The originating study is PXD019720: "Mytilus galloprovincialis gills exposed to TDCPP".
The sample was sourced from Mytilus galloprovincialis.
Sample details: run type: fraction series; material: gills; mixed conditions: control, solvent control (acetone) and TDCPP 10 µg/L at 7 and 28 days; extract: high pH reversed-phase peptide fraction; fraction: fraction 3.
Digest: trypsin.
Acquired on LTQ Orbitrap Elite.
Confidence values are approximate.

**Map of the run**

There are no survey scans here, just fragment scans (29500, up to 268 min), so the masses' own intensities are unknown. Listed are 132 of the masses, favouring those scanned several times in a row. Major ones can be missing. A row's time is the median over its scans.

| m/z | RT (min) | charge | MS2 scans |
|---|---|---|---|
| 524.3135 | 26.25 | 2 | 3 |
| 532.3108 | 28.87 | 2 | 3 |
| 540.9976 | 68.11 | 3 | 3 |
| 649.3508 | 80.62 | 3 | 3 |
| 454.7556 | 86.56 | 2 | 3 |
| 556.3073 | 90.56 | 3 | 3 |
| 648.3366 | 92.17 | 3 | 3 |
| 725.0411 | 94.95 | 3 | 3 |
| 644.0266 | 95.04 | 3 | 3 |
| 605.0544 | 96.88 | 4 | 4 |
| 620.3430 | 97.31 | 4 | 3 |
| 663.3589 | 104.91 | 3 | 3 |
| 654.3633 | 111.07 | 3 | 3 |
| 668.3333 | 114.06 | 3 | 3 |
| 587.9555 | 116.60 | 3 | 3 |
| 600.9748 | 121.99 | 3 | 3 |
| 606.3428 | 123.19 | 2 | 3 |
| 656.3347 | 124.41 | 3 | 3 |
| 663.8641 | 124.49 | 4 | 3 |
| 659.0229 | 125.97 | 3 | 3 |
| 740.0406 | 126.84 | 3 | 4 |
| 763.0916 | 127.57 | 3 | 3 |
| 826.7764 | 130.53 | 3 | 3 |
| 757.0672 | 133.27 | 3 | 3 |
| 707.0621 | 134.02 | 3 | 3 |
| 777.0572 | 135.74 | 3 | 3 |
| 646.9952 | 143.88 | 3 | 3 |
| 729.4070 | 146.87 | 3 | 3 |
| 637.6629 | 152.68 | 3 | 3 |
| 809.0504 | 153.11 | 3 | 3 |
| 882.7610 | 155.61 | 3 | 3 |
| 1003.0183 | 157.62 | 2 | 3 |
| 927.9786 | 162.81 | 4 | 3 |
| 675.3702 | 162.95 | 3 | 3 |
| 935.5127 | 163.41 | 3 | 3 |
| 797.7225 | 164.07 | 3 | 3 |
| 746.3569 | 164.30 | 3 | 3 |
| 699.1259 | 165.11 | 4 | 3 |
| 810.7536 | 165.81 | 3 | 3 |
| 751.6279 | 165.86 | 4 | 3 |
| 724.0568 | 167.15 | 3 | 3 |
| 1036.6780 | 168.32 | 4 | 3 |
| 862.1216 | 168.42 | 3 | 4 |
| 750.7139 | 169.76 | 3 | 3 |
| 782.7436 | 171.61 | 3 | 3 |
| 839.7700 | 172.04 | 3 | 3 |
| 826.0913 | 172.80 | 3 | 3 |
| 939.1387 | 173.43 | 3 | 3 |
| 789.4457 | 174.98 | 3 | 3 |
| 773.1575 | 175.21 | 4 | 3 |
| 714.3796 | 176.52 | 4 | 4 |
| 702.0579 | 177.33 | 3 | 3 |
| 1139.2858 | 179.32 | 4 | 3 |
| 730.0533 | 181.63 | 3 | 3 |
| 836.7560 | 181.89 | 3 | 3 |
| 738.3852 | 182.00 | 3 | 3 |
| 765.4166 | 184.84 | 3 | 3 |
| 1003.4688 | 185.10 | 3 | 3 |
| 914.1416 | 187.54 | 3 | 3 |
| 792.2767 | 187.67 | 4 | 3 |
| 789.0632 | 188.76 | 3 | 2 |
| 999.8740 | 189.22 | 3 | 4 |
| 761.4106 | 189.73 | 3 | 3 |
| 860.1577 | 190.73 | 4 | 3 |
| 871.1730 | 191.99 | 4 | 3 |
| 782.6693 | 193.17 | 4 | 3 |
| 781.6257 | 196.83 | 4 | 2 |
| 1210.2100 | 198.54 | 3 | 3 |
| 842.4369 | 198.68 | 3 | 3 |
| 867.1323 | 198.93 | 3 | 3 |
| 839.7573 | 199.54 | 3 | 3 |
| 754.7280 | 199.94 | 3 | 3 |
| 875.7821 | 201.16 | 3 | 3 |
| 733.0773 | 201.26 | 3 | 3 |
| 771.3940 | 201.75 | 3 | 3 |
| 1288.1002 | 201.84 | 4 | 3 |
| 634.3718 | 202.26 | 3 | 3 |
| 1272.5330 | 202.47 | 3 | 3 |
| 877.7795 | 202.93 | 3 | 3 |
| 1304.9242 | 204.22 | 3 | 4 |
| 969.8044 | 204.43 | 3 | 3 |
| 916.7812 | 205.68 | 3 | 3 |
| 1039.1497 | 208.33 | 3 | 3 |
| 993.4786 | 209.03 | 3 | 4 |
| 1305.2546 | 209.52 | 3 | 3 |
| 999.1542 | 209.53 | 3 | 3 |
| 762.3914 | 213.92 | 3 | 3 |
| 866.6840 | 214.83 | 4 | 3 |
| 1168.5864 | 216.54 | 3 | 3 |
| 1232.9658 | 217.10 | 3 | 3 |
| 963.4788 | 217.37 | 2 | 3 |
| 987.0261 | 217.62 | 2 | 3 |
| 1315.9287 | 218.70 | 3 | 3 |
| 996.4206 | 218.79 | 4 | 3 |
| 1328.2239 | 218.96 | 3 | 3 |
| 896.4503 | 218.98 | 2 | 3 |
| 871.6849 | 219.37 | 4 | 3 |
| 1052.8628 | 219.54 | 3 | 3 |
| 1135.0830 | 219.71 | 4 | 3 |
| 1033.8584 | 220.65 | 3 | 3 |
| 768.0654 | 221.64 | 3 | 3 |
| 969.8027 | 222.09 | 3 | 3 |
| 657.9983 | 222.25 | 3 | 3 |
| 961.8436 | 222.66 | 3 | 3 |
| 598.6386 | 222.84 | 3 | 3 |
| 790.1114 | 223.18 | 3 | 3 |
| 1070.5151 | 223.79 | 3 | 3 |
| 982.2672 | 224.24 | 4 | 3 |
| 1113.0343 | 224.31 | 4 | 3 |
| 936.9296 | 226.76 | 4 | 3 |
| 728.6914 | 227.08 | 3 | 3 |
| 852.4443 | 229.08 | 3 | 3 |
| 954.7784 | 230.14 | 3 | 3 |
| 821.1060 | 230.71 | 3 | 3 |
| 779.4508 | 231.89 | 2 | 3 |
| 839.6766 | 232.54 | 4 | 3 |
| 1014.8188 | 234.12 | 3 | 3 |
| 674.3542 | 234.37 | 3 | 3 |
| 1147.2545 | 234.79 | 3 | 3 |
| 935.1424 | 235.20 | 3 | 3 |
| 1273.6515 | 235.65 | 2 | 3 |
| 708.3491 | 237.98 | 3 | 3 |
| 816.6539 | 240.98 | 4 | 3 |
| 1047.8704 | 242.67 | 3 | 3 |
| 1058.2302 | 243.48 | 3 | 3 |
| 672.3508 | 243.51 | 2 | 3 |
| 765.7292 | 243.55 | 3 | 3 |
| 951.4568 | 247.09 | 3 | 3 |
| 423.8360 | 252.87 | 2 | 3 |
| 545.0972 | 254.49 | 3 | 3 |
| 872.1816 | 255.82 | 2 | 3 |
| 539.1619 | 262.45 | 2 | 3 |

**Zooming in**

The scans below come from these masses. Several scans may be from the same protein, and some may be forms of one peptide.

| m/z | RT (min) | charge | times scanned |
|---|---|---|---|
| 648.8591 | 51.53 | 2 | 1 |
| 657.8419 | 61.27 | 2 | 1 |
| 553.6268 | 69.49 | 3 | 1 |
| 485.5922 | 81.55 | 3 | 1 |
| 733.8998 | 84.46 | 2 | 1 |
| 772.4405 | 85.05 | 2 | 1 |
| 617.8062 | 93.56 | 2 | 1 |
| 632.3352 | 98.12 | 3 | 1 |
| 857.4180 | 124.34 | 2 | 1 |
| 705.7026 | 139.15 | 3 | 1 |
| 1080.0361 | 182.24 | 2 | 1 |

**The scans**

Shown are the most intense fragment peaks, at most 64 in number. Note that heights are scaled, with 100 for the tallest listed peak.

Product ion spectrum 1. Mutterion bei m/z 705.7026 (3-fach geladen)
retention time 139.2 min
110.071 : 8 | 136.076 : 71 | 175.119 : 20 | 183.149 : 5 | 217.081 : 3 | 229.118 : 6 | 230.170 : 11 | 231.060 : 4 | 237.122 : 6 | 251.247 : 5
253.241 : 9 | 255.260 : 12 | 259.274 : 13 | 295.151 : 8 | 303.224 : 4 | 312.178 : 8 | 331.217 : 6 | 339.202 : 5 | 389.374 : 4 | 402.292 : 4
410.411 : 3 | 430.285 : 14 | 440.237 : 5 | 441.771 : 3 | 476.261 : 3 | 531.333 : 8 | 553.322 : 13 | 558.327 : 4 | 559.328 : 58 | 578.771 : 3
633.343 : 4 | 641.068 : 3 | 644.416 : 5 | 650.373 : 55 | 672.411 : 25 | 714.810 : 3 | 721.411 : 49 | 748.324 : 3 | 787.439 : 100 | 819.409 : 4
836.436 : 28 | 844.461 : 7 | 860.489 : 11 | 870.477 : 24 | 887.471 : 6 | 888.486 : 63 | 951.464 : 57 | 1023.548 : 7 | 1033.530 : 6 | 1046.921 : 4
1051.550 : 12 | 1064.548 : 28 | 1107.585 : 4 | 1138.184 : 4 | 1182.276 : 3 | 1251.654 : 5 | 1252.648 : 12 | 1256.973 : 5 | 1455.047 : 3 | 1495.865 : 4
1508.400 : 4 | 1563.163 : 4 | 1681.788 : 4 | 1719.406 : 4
Explained peaks: 175.119: y1 +R, 312.178: y2 +H, 440.237: y3 +Q, 553.322: y4 +I, 650.373: y5 +P, 721.411: y6 +A, 836.436: y7 +D, 951.464: y8 +D, 1064.548: y9 +L, 331.217: b1 +(+229.16)-T, 430.285: b2 +V, 559.328: b3 +E, 672.411: b4 +L, 787.439: b5 +D, 888.486: b6 +T, 1051.550: b7 +Y, 295.151: y2-NH3, 633.343: y5-NH3, 819.409: y7-NH3, 870.477: b6-H2O, 1033.530: b7-H2O, 303.224: a1, 402.292: a2, 531.333: a3, 644.416: a4, 860.489: a6, 217.081: internal DT, 229.118: internal VE, 231.060: internal DD, 339.202: internal PIQ, 476.261: internal PIQH, 110.071: immonium H, 136.076: immonium Y, 230.170: whole tag
Match: (+229.16)-TVELDTYLDDAPIQHR
Posterior probability: 99%
Protein: Actin-modulator (MGAL_10B052904, A0A8B6HHG6)

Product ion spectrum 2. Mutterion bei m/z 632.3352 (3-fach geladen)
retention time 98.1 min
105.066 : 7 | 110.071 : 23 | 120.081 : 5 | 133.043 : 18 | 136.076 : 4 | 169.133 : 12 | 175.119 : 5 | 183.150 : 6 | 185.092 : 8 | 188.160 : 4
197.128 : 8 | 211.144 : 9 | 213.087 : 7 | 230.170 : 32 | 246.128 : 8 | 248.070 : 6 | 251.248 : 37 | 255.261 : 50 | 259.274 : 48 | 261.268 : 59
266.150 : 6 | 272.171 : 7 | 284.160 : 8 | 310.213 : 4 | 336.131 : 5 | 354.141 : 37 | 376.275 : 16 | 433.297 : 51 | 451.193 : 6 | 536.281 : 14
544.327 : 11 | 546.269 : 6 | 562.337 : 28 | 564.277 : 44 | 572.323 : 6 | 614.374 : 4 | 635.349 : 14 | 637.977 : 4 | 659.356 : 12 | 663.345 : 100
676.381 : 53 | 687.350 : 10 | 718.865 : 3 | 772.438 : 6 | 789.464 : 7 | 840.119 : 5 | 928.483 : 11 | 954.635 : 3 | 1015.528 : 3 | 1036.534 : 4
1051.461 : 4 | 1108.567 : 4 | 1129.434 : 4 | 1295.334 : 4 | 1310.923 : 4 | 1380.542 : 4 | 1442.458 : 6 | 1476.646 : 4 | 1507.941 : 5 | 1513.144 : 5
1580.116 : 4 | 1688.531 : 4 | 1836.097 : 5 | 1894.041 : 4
Explained peaks: 376.275: y1 +K(+229.16), 433.297: y2 +G, 562.337: y3 +E, 676.381: y4 +N, 789.464: y5 +L, 1036.534: y7 +SC(+57.02), 354.141: b3 +TDH, 451.193: b4 +P, 564.277: b5 +L, 663.345: b6 +V, 544.327: y3-H2O, 659.356: y4-NH3, 772.438: y5-NH3, 336.131: b3-H2O, 546.269: b5-H2O, 928.483: b9-H2O, 536.281: a5, 635.349: a6, 169.133: internal VP-CO, 183.150: internal PL-CO, 197.128: internal VP, 211.144: internal PL, 248.070: internal SC(+57.02), 266.150: internal PVS-H2O, 284.160: internal PVS, 310.213: internal PLV, 110.071: immonium H, 133.043: immonium C(cam), 230.170: whole tag
Match: TDHPLVPVSC(+57.02)LNEGK(+229.16)
Posterior probability: 99%
Protein: Actin-modulator (MGAL_10B052904, A0A8B6HHG6)

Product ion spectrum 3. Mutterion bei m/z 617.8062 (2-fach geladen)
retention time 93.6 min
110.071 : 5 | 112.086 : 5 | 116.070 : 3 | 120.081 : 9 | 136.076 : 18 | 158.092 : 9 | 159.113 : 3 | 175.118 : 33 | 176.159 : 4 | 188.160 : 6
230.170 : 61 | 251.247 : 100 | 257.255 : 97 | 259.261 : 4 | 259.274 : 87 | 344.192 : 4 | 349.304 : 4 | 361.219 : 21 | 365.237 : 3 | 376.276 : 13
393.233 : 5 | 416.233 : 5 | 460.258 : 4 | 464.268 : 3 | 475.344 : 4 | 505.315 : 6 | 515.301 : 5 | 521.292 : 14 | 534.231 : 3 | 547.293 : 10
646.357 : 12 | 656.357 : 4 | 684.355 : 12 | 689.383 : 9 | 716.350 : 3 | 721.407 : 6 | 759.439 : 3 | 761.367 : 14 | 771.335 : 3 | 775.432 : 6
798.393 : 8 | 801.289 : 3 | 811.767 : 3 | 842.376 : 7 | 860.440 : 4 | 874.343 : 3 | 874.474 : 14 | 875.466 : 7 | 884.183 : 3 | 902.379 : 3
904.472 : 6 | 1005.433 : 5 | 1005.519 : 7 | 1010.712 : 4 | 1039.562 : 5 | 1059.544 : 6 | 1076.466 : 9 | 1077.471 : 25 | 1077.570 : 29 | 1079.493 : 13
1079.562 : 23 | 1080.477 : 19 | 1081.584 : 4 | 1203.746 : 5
Explained peaks: 175.118: y1 +R, 771.335: y6, 842.376: y7 +A, 393.233: b1 +(+229.16)-Y, 464.268: b2 +A, 521.292: b3 +G, 684.355: b4 +Y, 798.393: b5 +N, 158.092: y1-NH3, 534.231: y4-NH3, 365.237: a1, 656.357: a4, 112.086: immonium R-NH3, 120.081: immonium F, 136.076: immonium Y, 230.170: whole tag
Match: (+229.16)-YAGYNFDR
Posterior probability: 85%
Protein: Stress-activated protein kinase JNK (MGAL_10B091363, A0A8B6EIQ7)

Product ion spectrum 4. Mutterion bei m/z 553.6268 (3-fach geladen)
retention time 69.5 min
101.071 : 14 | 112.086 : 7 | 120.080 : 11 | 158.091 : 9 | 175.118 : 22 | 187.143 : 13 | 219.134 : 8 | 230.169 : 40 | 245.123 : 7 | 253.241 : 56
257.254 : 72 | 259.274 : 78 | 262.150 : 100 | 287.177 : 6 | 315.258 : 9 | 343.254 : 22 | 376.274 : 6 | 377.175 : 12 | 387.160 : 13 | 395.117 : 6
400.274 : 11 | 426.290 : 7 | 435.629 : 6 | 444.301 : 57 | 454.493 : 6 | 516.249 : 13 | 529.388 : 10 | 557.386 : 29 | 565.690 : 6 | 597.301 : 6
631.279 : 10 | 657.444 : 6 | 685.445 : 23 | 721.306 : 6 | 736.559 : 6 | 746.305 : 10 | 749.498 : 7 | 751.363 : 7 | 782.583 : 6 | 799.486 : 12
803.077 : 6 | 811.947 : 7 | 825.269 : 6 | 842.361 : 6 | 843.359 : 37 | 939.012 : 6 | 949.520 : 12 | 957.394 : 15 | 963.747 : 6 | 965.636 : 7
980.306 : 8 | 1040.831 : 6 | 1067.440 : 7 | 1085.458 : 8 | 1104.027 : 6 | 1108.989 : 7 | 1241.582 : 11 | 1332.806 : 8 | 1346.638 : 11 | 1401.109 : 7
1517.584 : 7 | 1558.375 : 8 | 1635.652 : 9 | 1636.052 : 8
Explained peaks: 175.118: y1 +R, 262.150: y2 +S, 377.175: y3 +D, 343.254: b1 +(+229.16)-L, 444.301: b2 +T, 557.386: b3 +I, 685.445: b4 +Q, 799.486: b5 +N, 158.091: y1-NH3, 245.123: y2-NH3, 516.249: y4-NH3, 631.279: y5-NH3, 746.305: y6-NH3, 843.359: y7-NH3, 957.394: y8-NH3, 1085.458: y9-NH3, 426.290: b2-H2O, 315.258: a1, 529.388: a3, 657.444: a4, 387.160: internal DDR, 101.071: immonium Q, 112.086: immonium R-NH3, 230.169: whole tag
Match: (+229.16)-LTIQNPDDRDSR
Posterior probability: 99%
Protein: Contactin 1 (MGAL_10B010122, A0A8B6E9I2)

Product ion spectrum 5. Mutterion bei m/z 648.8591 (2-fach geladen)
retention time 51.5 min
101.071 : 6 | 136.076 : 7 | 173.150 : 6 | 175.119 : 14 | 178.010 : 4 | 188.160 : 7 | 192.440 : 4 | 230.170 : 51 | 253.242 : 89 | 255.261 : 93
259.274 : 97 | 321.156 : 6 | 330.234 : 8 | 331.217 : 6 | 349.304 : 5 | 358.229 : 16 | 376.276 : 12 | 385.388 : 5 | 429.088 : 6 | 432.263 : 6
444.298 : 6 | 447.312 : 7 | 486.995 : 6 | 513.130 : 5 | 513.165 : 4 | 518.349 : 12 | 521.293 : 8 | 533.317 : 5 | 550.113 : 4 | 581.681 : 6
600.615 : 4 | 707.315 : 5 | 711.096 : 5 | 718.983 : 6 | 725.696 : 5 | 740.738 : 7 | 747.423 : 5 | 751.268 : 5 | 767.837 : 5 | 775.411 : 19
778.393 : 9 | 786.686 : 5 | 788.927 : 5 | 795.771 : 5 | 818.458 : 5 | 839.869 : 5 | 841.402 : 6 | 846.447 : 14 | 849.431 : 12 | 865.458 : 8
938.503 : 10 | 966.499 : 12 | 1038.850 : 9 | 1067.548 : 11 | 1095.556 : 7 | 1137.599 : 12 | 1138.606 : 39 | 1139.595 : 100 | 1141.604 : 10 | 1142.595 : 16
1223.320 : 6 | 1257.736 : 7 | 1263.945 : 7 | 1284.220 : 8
Explained peaks: 175.119: y1 +R, 865.458: y7, 966.499: y8 +T, 331.217: b1 +(+229.16)-T, 432.263: b2 +T, 533.317: b3 +T, 775.411: b5 +NQ, 846.447: b6 +A, 321.156: y2-NH3, 747.423: a5, 818.458: a6, 101.071: immonium Q, 136.076: immonium Y, 230.170: whole tag
Match: (+229.16)-TTTNQAIYR
Posterior probability: 90%
Protein: Aspartate--tRNA ligase, cytoplasmic (MGAL_10B051379, A0A8B6CBE7)

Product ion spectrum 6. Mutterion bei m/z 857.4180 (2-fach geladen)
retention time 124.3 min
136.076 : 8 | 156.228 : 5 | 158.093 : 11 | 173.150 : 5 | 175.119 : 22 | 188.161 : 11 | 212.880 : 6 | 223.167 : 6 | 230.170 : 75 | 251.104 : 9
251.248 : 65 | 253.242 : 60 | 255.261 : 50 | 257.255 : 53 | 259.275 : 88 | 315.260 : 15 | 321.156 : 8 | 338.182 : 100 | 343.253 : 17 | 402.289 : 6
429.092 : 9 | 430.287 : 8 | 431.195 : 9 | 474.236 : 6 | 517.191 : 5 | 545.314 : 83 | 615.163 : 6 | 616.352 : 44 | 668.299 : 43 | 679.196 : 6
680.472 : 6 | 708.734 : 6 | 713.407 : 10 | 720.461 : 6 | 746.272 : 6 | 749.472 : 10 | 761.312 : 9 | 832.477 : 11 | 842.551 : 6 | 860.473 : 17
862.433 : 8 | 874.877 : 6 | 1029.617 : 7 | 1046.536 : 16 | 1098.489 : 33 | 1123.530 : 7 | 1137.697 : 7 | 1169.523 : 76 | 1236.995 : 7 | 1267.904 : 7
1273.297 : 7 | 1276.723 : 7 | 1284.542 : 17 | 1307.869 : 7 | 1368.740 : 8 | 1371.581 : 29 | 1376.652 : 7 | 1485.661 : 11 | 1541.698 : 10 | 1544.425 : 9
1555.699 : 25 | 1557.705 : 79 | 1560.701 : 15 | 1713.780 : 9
Explained peaks: 175.119: y1 +R, 338.182: y2 +Y, 668.299: y5 +NTD, 1098.489: y9, 1169.523: y10 +A, 1284.542: y11 +D, 1371.581: y12 +S, 343.253: b1 +(+229.16)-L, 430.287: b2 +S, 545.314: b3 +D, 616.352: b4 +A, 713.407: b5 +P, 860.473: b6 +F, 1046.536: b8 +AD, 1376.652: b11 +NTD, 158.093: y1-NH3, 321.156: y2-NH3, 315.260: a1, 402.289: a2, 832.477: a6, 431.195: internal DAPF, 136.076: immonium Y, 230.170: whole tag
Match: (+229.16)-LSDAPFADNTDYR
Posterior probability: 99%
Protein: Uncharacterized protein (MGAL_10B021404, A0A8B6H4Z9)

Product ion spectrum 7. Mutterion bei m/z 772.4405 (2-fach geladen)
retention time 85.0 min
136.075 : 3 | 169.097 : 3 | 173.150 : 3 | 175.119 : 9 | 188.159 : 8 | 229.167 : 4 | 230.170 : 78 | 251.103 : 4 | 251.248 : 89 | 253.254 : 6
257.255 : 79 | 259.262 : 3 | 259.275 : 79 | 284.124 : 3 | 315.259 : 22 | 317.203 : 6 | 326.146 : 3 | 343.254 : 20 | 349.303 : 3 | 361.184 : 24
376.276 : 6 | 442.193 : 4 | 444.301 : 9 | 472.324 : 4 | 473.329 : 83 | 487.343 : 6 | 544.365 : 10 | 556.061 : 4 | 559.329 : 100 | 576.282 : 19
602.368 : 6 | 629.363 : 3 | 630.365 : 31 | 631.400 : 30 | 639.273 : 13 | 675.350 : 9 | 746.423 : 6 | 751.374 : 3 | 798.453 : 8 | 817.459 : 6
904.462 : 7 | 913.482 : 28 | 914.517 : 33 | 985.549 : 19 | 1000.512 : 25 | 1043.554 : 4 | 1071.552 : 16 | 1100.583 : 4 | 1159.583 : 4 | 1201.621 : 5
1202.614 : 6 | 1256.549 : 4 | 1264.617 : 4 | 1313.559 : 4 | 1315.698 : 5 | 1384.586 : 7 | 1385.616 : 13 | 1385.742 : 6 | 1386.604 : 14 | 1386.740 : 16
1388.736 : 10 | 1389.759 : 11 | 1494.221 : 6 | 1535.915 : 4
Explained peaks: 376.276: y1 +K(+229.16), 473.329: y2 +P, 544.365: y3 +A, 631.400: y4 +S, 746.423: y5 +D, 817.459: y6 +A, 914.517: y7 +P, 985.549: y8 +A, 1100.583: y9 +D, 1201.621: y10 +T, 343.254: b1 +(+229.16)-I, 444.301: b2 +T, 559.329: b3 +D, 630.365: b4 +A, 798.453: b6 +PA, 913.482: b7 +D, 1000.512: b8 +S, 1071.552: b9 +A, 315.259: a1, 602.368: a4, 1043.554: a9, 169.097: internal AP, 284.124: internal DAP, 442.193: internal PADSA, 230.170: whole tag, 1202.614: y10 isotope
Match: (+229.16)-ITDAPADSAPK(+229.16)
Posterior probability: 99%
Protein: Dihydrolipoyllysine-residue succinyltransferase component of 2-oxoglutarate dehydrogenase complex, mitochondrial (MGAL_10B054022, A0A8B6D685)

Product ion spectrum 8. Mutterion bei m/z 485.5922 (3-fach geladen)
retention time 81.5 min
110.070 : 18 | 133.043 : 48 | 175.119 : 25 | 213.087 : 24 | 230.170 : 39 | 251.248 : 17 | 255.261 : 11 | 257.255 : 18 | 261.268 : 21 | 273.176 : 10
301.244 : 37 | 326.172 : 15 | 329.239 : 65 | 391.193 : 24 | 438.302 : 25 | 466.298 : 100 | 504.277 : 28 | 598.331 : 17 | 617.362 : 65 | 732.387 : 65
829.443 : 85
Explained peaks: 175.119: y1 +R, 391.193: y3 +SE, 504.277: y4 +L, 617.362: y5 +L, 732.387: y6 +D, 829.443: y7 +P, 329.239: b1 +(+229.16)-V, 466.298: b2 +H, 301.244: a1, 438.302: a2, 598.331: a3, 213.087: internal PD, 326.172: internal PDL, 110.070: immonium H, 133.043: immonium C(cam), 230.170: whole tag
Match: (+229.16)-VHC(+57.02)PDLLSER
Posterior probability: 99%
Protein: Aspartate--tRNA ligase, cytoplasmic (MGAL_10B051379, A0A8B6CBE7)

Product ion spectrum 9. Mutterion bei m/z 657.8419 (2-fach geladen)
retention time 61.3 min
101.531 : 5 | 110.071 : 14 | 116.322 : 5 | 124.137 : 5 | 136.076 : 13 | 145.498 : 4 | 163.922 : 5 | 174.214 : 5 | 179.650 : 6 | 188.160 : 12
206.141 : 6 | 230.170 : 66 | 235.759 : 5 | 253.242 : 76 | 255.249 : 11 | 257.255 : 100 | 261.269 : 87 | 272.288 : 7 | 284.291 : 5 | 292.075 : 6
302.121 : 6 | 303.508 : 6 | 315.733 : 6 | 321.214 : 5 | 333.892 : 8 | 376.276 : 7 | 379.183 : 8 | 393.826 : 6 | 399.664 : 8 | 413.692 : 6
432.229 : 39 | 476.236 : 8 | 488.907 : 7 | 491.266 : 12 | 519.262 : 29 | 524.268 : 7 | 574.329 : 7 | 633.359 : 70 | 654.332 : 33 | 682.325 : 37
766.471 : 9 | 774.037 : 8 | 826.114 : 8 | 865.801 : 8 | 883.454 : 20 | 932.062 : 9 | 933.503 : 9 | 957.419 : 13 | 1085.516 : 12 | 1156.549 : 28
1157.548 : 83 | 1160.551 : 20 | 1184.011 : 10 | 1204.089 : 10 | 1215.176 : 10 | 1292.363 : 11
Explained peaks: 376.276: y1 +K(+229.16), 633.359: y3 +PC(+57.02), 883.454: y5 +SY, 432.229: b2 +(+229.16)-SD, 519.262: b3 +S, 682.325: b4 +Y, 491.266: a3, 654.332: a4, 136.076: immonium Y, 230.170: whole tag
Match: (+229.16)-SDSYPC(+57.02)K(+229.16)
Posterior probability: 85%
Protein: Contactin 1 (MGAL_10B010122, A0A8B6E9I2)

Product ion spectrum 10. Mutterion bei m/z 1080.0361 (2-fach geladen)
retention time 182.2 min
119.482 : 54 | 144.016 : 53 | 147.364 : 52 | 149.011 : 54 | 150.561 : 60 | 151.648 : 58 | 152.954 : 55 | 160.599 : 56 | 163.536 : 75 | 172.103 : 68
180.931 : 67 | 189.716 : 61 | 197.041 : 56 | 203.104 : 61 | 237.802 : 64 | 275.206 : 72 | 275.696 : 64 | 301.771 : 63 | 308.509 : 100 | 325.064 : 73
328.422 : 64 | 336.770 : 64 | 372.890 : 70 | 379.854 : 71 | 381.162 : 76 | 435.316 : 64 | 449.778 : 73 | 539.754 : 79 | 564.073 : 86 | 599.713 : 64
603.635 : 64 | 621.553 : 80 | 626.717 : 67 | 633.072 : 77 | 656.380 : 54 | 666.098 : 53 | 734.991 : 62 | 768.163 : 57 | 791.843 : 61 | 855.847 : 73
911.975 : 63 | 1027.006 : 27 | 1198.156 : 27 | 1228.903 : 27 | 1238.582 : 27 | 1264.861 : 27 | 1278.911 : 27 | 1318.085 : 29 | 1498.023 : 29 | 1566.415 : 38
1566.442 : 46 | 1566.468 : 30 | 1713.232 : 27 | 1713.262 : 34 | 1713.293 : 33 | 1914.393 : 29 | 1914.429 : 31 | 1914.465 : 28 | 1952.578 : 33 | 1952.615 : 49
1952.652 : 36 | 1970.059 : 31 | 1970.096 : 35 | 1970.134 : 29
Explained peaks: nothing assigned
Match: no confident match

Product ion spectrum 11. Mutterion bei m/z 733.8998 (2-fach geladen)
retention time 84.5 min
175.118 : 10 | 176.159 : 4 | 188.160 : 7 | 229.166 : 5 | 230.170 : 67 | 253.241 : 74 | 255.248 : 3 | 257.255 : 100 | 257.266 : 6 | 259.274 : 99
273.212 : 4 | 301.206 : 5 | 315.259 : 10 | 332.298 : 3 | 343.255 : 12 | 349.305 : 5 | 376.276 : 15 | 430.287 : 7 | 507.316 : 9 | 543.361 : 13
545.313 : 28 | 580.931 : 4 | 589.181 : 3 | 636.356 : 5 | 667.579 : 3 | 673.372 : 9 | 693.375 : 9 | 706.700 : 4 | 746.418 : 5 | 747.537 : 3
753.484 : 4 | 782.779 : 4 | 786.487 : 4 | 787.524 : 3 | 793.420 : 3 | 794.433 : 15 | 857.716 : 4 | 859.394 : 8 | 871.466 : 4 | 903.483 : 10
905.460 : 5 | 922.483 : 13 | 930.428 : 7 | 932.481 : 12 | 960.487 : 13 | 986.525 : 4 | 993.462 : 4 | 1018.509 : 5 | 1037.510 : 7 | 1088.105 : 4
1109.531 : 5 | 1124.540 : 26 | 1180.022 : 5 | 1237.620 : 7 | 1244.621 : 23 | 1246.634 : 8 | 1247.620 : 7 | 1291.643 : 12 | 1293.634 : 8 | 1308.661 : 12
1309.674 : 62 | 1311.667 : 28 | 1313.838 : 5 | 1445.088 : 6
Explained peaks: 376.276: y1 +K(+229.16), 507.316: y2 +M, 636.356: y3 +E, 693.375: y4 +G, 794.433: y5 +T, 922.483: y6 +Q, 1037.510: y7 +D, 1124.540: y8 +S, 343.255: b1 +(+229.16)-L, 430.287: b2 +S, 545.313: b3 +D, 673.372: b4 +Q, 960.487: b7 +TGE, 905.460: y6-NH3, 315.259: a1, 230.170: whole tag
Match: (+229.16)-LSDQTGEMK(+229.16)
Posterior probability: 99%
Protein: Actin-modulator (MGAL_10B052904, A0A8B6HHG6)

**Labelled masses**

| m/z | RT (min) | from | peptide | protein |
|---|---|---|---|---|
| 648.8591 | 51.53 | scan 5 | (+229.16)-TTTNQAIYR | Aspartate--tRNA ligase, cytoplasmic (A0A8B6CBE7) |
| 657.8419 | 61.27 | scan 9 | (+229.16)-SDSYPC(+57.02)K(+229.16) | Contactin 1 (A0A8B6E9I2) |
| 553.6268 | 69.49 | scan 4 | (+229.16)-LTIQNPDDRDSR | Contactin 1 (A0A8B6E9I2) |
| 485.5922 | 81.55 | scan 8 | (+229.16)-VHC(+57.02)PDLLSER | Aspartate--tRNA ligase, cytoplasmic (A0A8B6CBE7) |
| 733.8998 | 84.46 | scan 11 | (+229.16)-LSDQTGEMK(+229.16) | Actin-modulator (A0A8B6HHG6) |
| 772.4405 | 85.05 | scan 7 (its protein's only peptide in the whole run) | (+229.16)-ITDAPADSAPK(+229.16) | Dihydrolipoyllysine-residue succinyltransferase component of 2-oxoglutarate dehydrogenase complex, mitochondrial (A0A8B6D685) (rests on one peptide) |
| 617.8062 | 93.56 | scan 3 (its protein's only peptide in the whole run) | (+229.16)-YAGYNFDR | Stress-activated protein kinase JNK (A0A8B6EIQ7) (rests on one peptide) |
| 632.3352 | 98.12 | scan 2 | TDHPLVPVSC(+57.02)LNEGK(+229.16) | Actin-modulator (A0A8B6HHG6) |
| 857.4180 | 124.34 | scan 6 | (+229.16)-LSDAPFADNTDYR | Uncharacterized protein (A0A8B6H4Z9) |
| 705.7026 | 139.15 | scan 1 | (+229.16)-TVELDTYLDDAPIQHR | Actin-modulator (A0A8B6HHG6) |
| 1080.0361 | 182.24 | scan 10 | not assigned | - |

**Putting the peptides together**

- Scans 1, 2 and 11: 3 peptides of Actin-modulator (MGAL_10B052904, A0A8B6HHG6). These scans cover residues 112-127, 281-289 and 344-358 of its 369 residues.
- Scans 4 and 9: 2 peptides of Contactin 1 (MGAL_10B010122, A0A8B6E9I2). These scans cover residues 255-266 and 1129-1135 of its 1277 residues.
- Scans 5 and 8: 2 peptides of Aspartate--tRNA ligase, cytoplasmic (MGAL_10B051379, A0A8B6CBE7). These scans cover residues 86-94 and 329-338 of its 398 residues.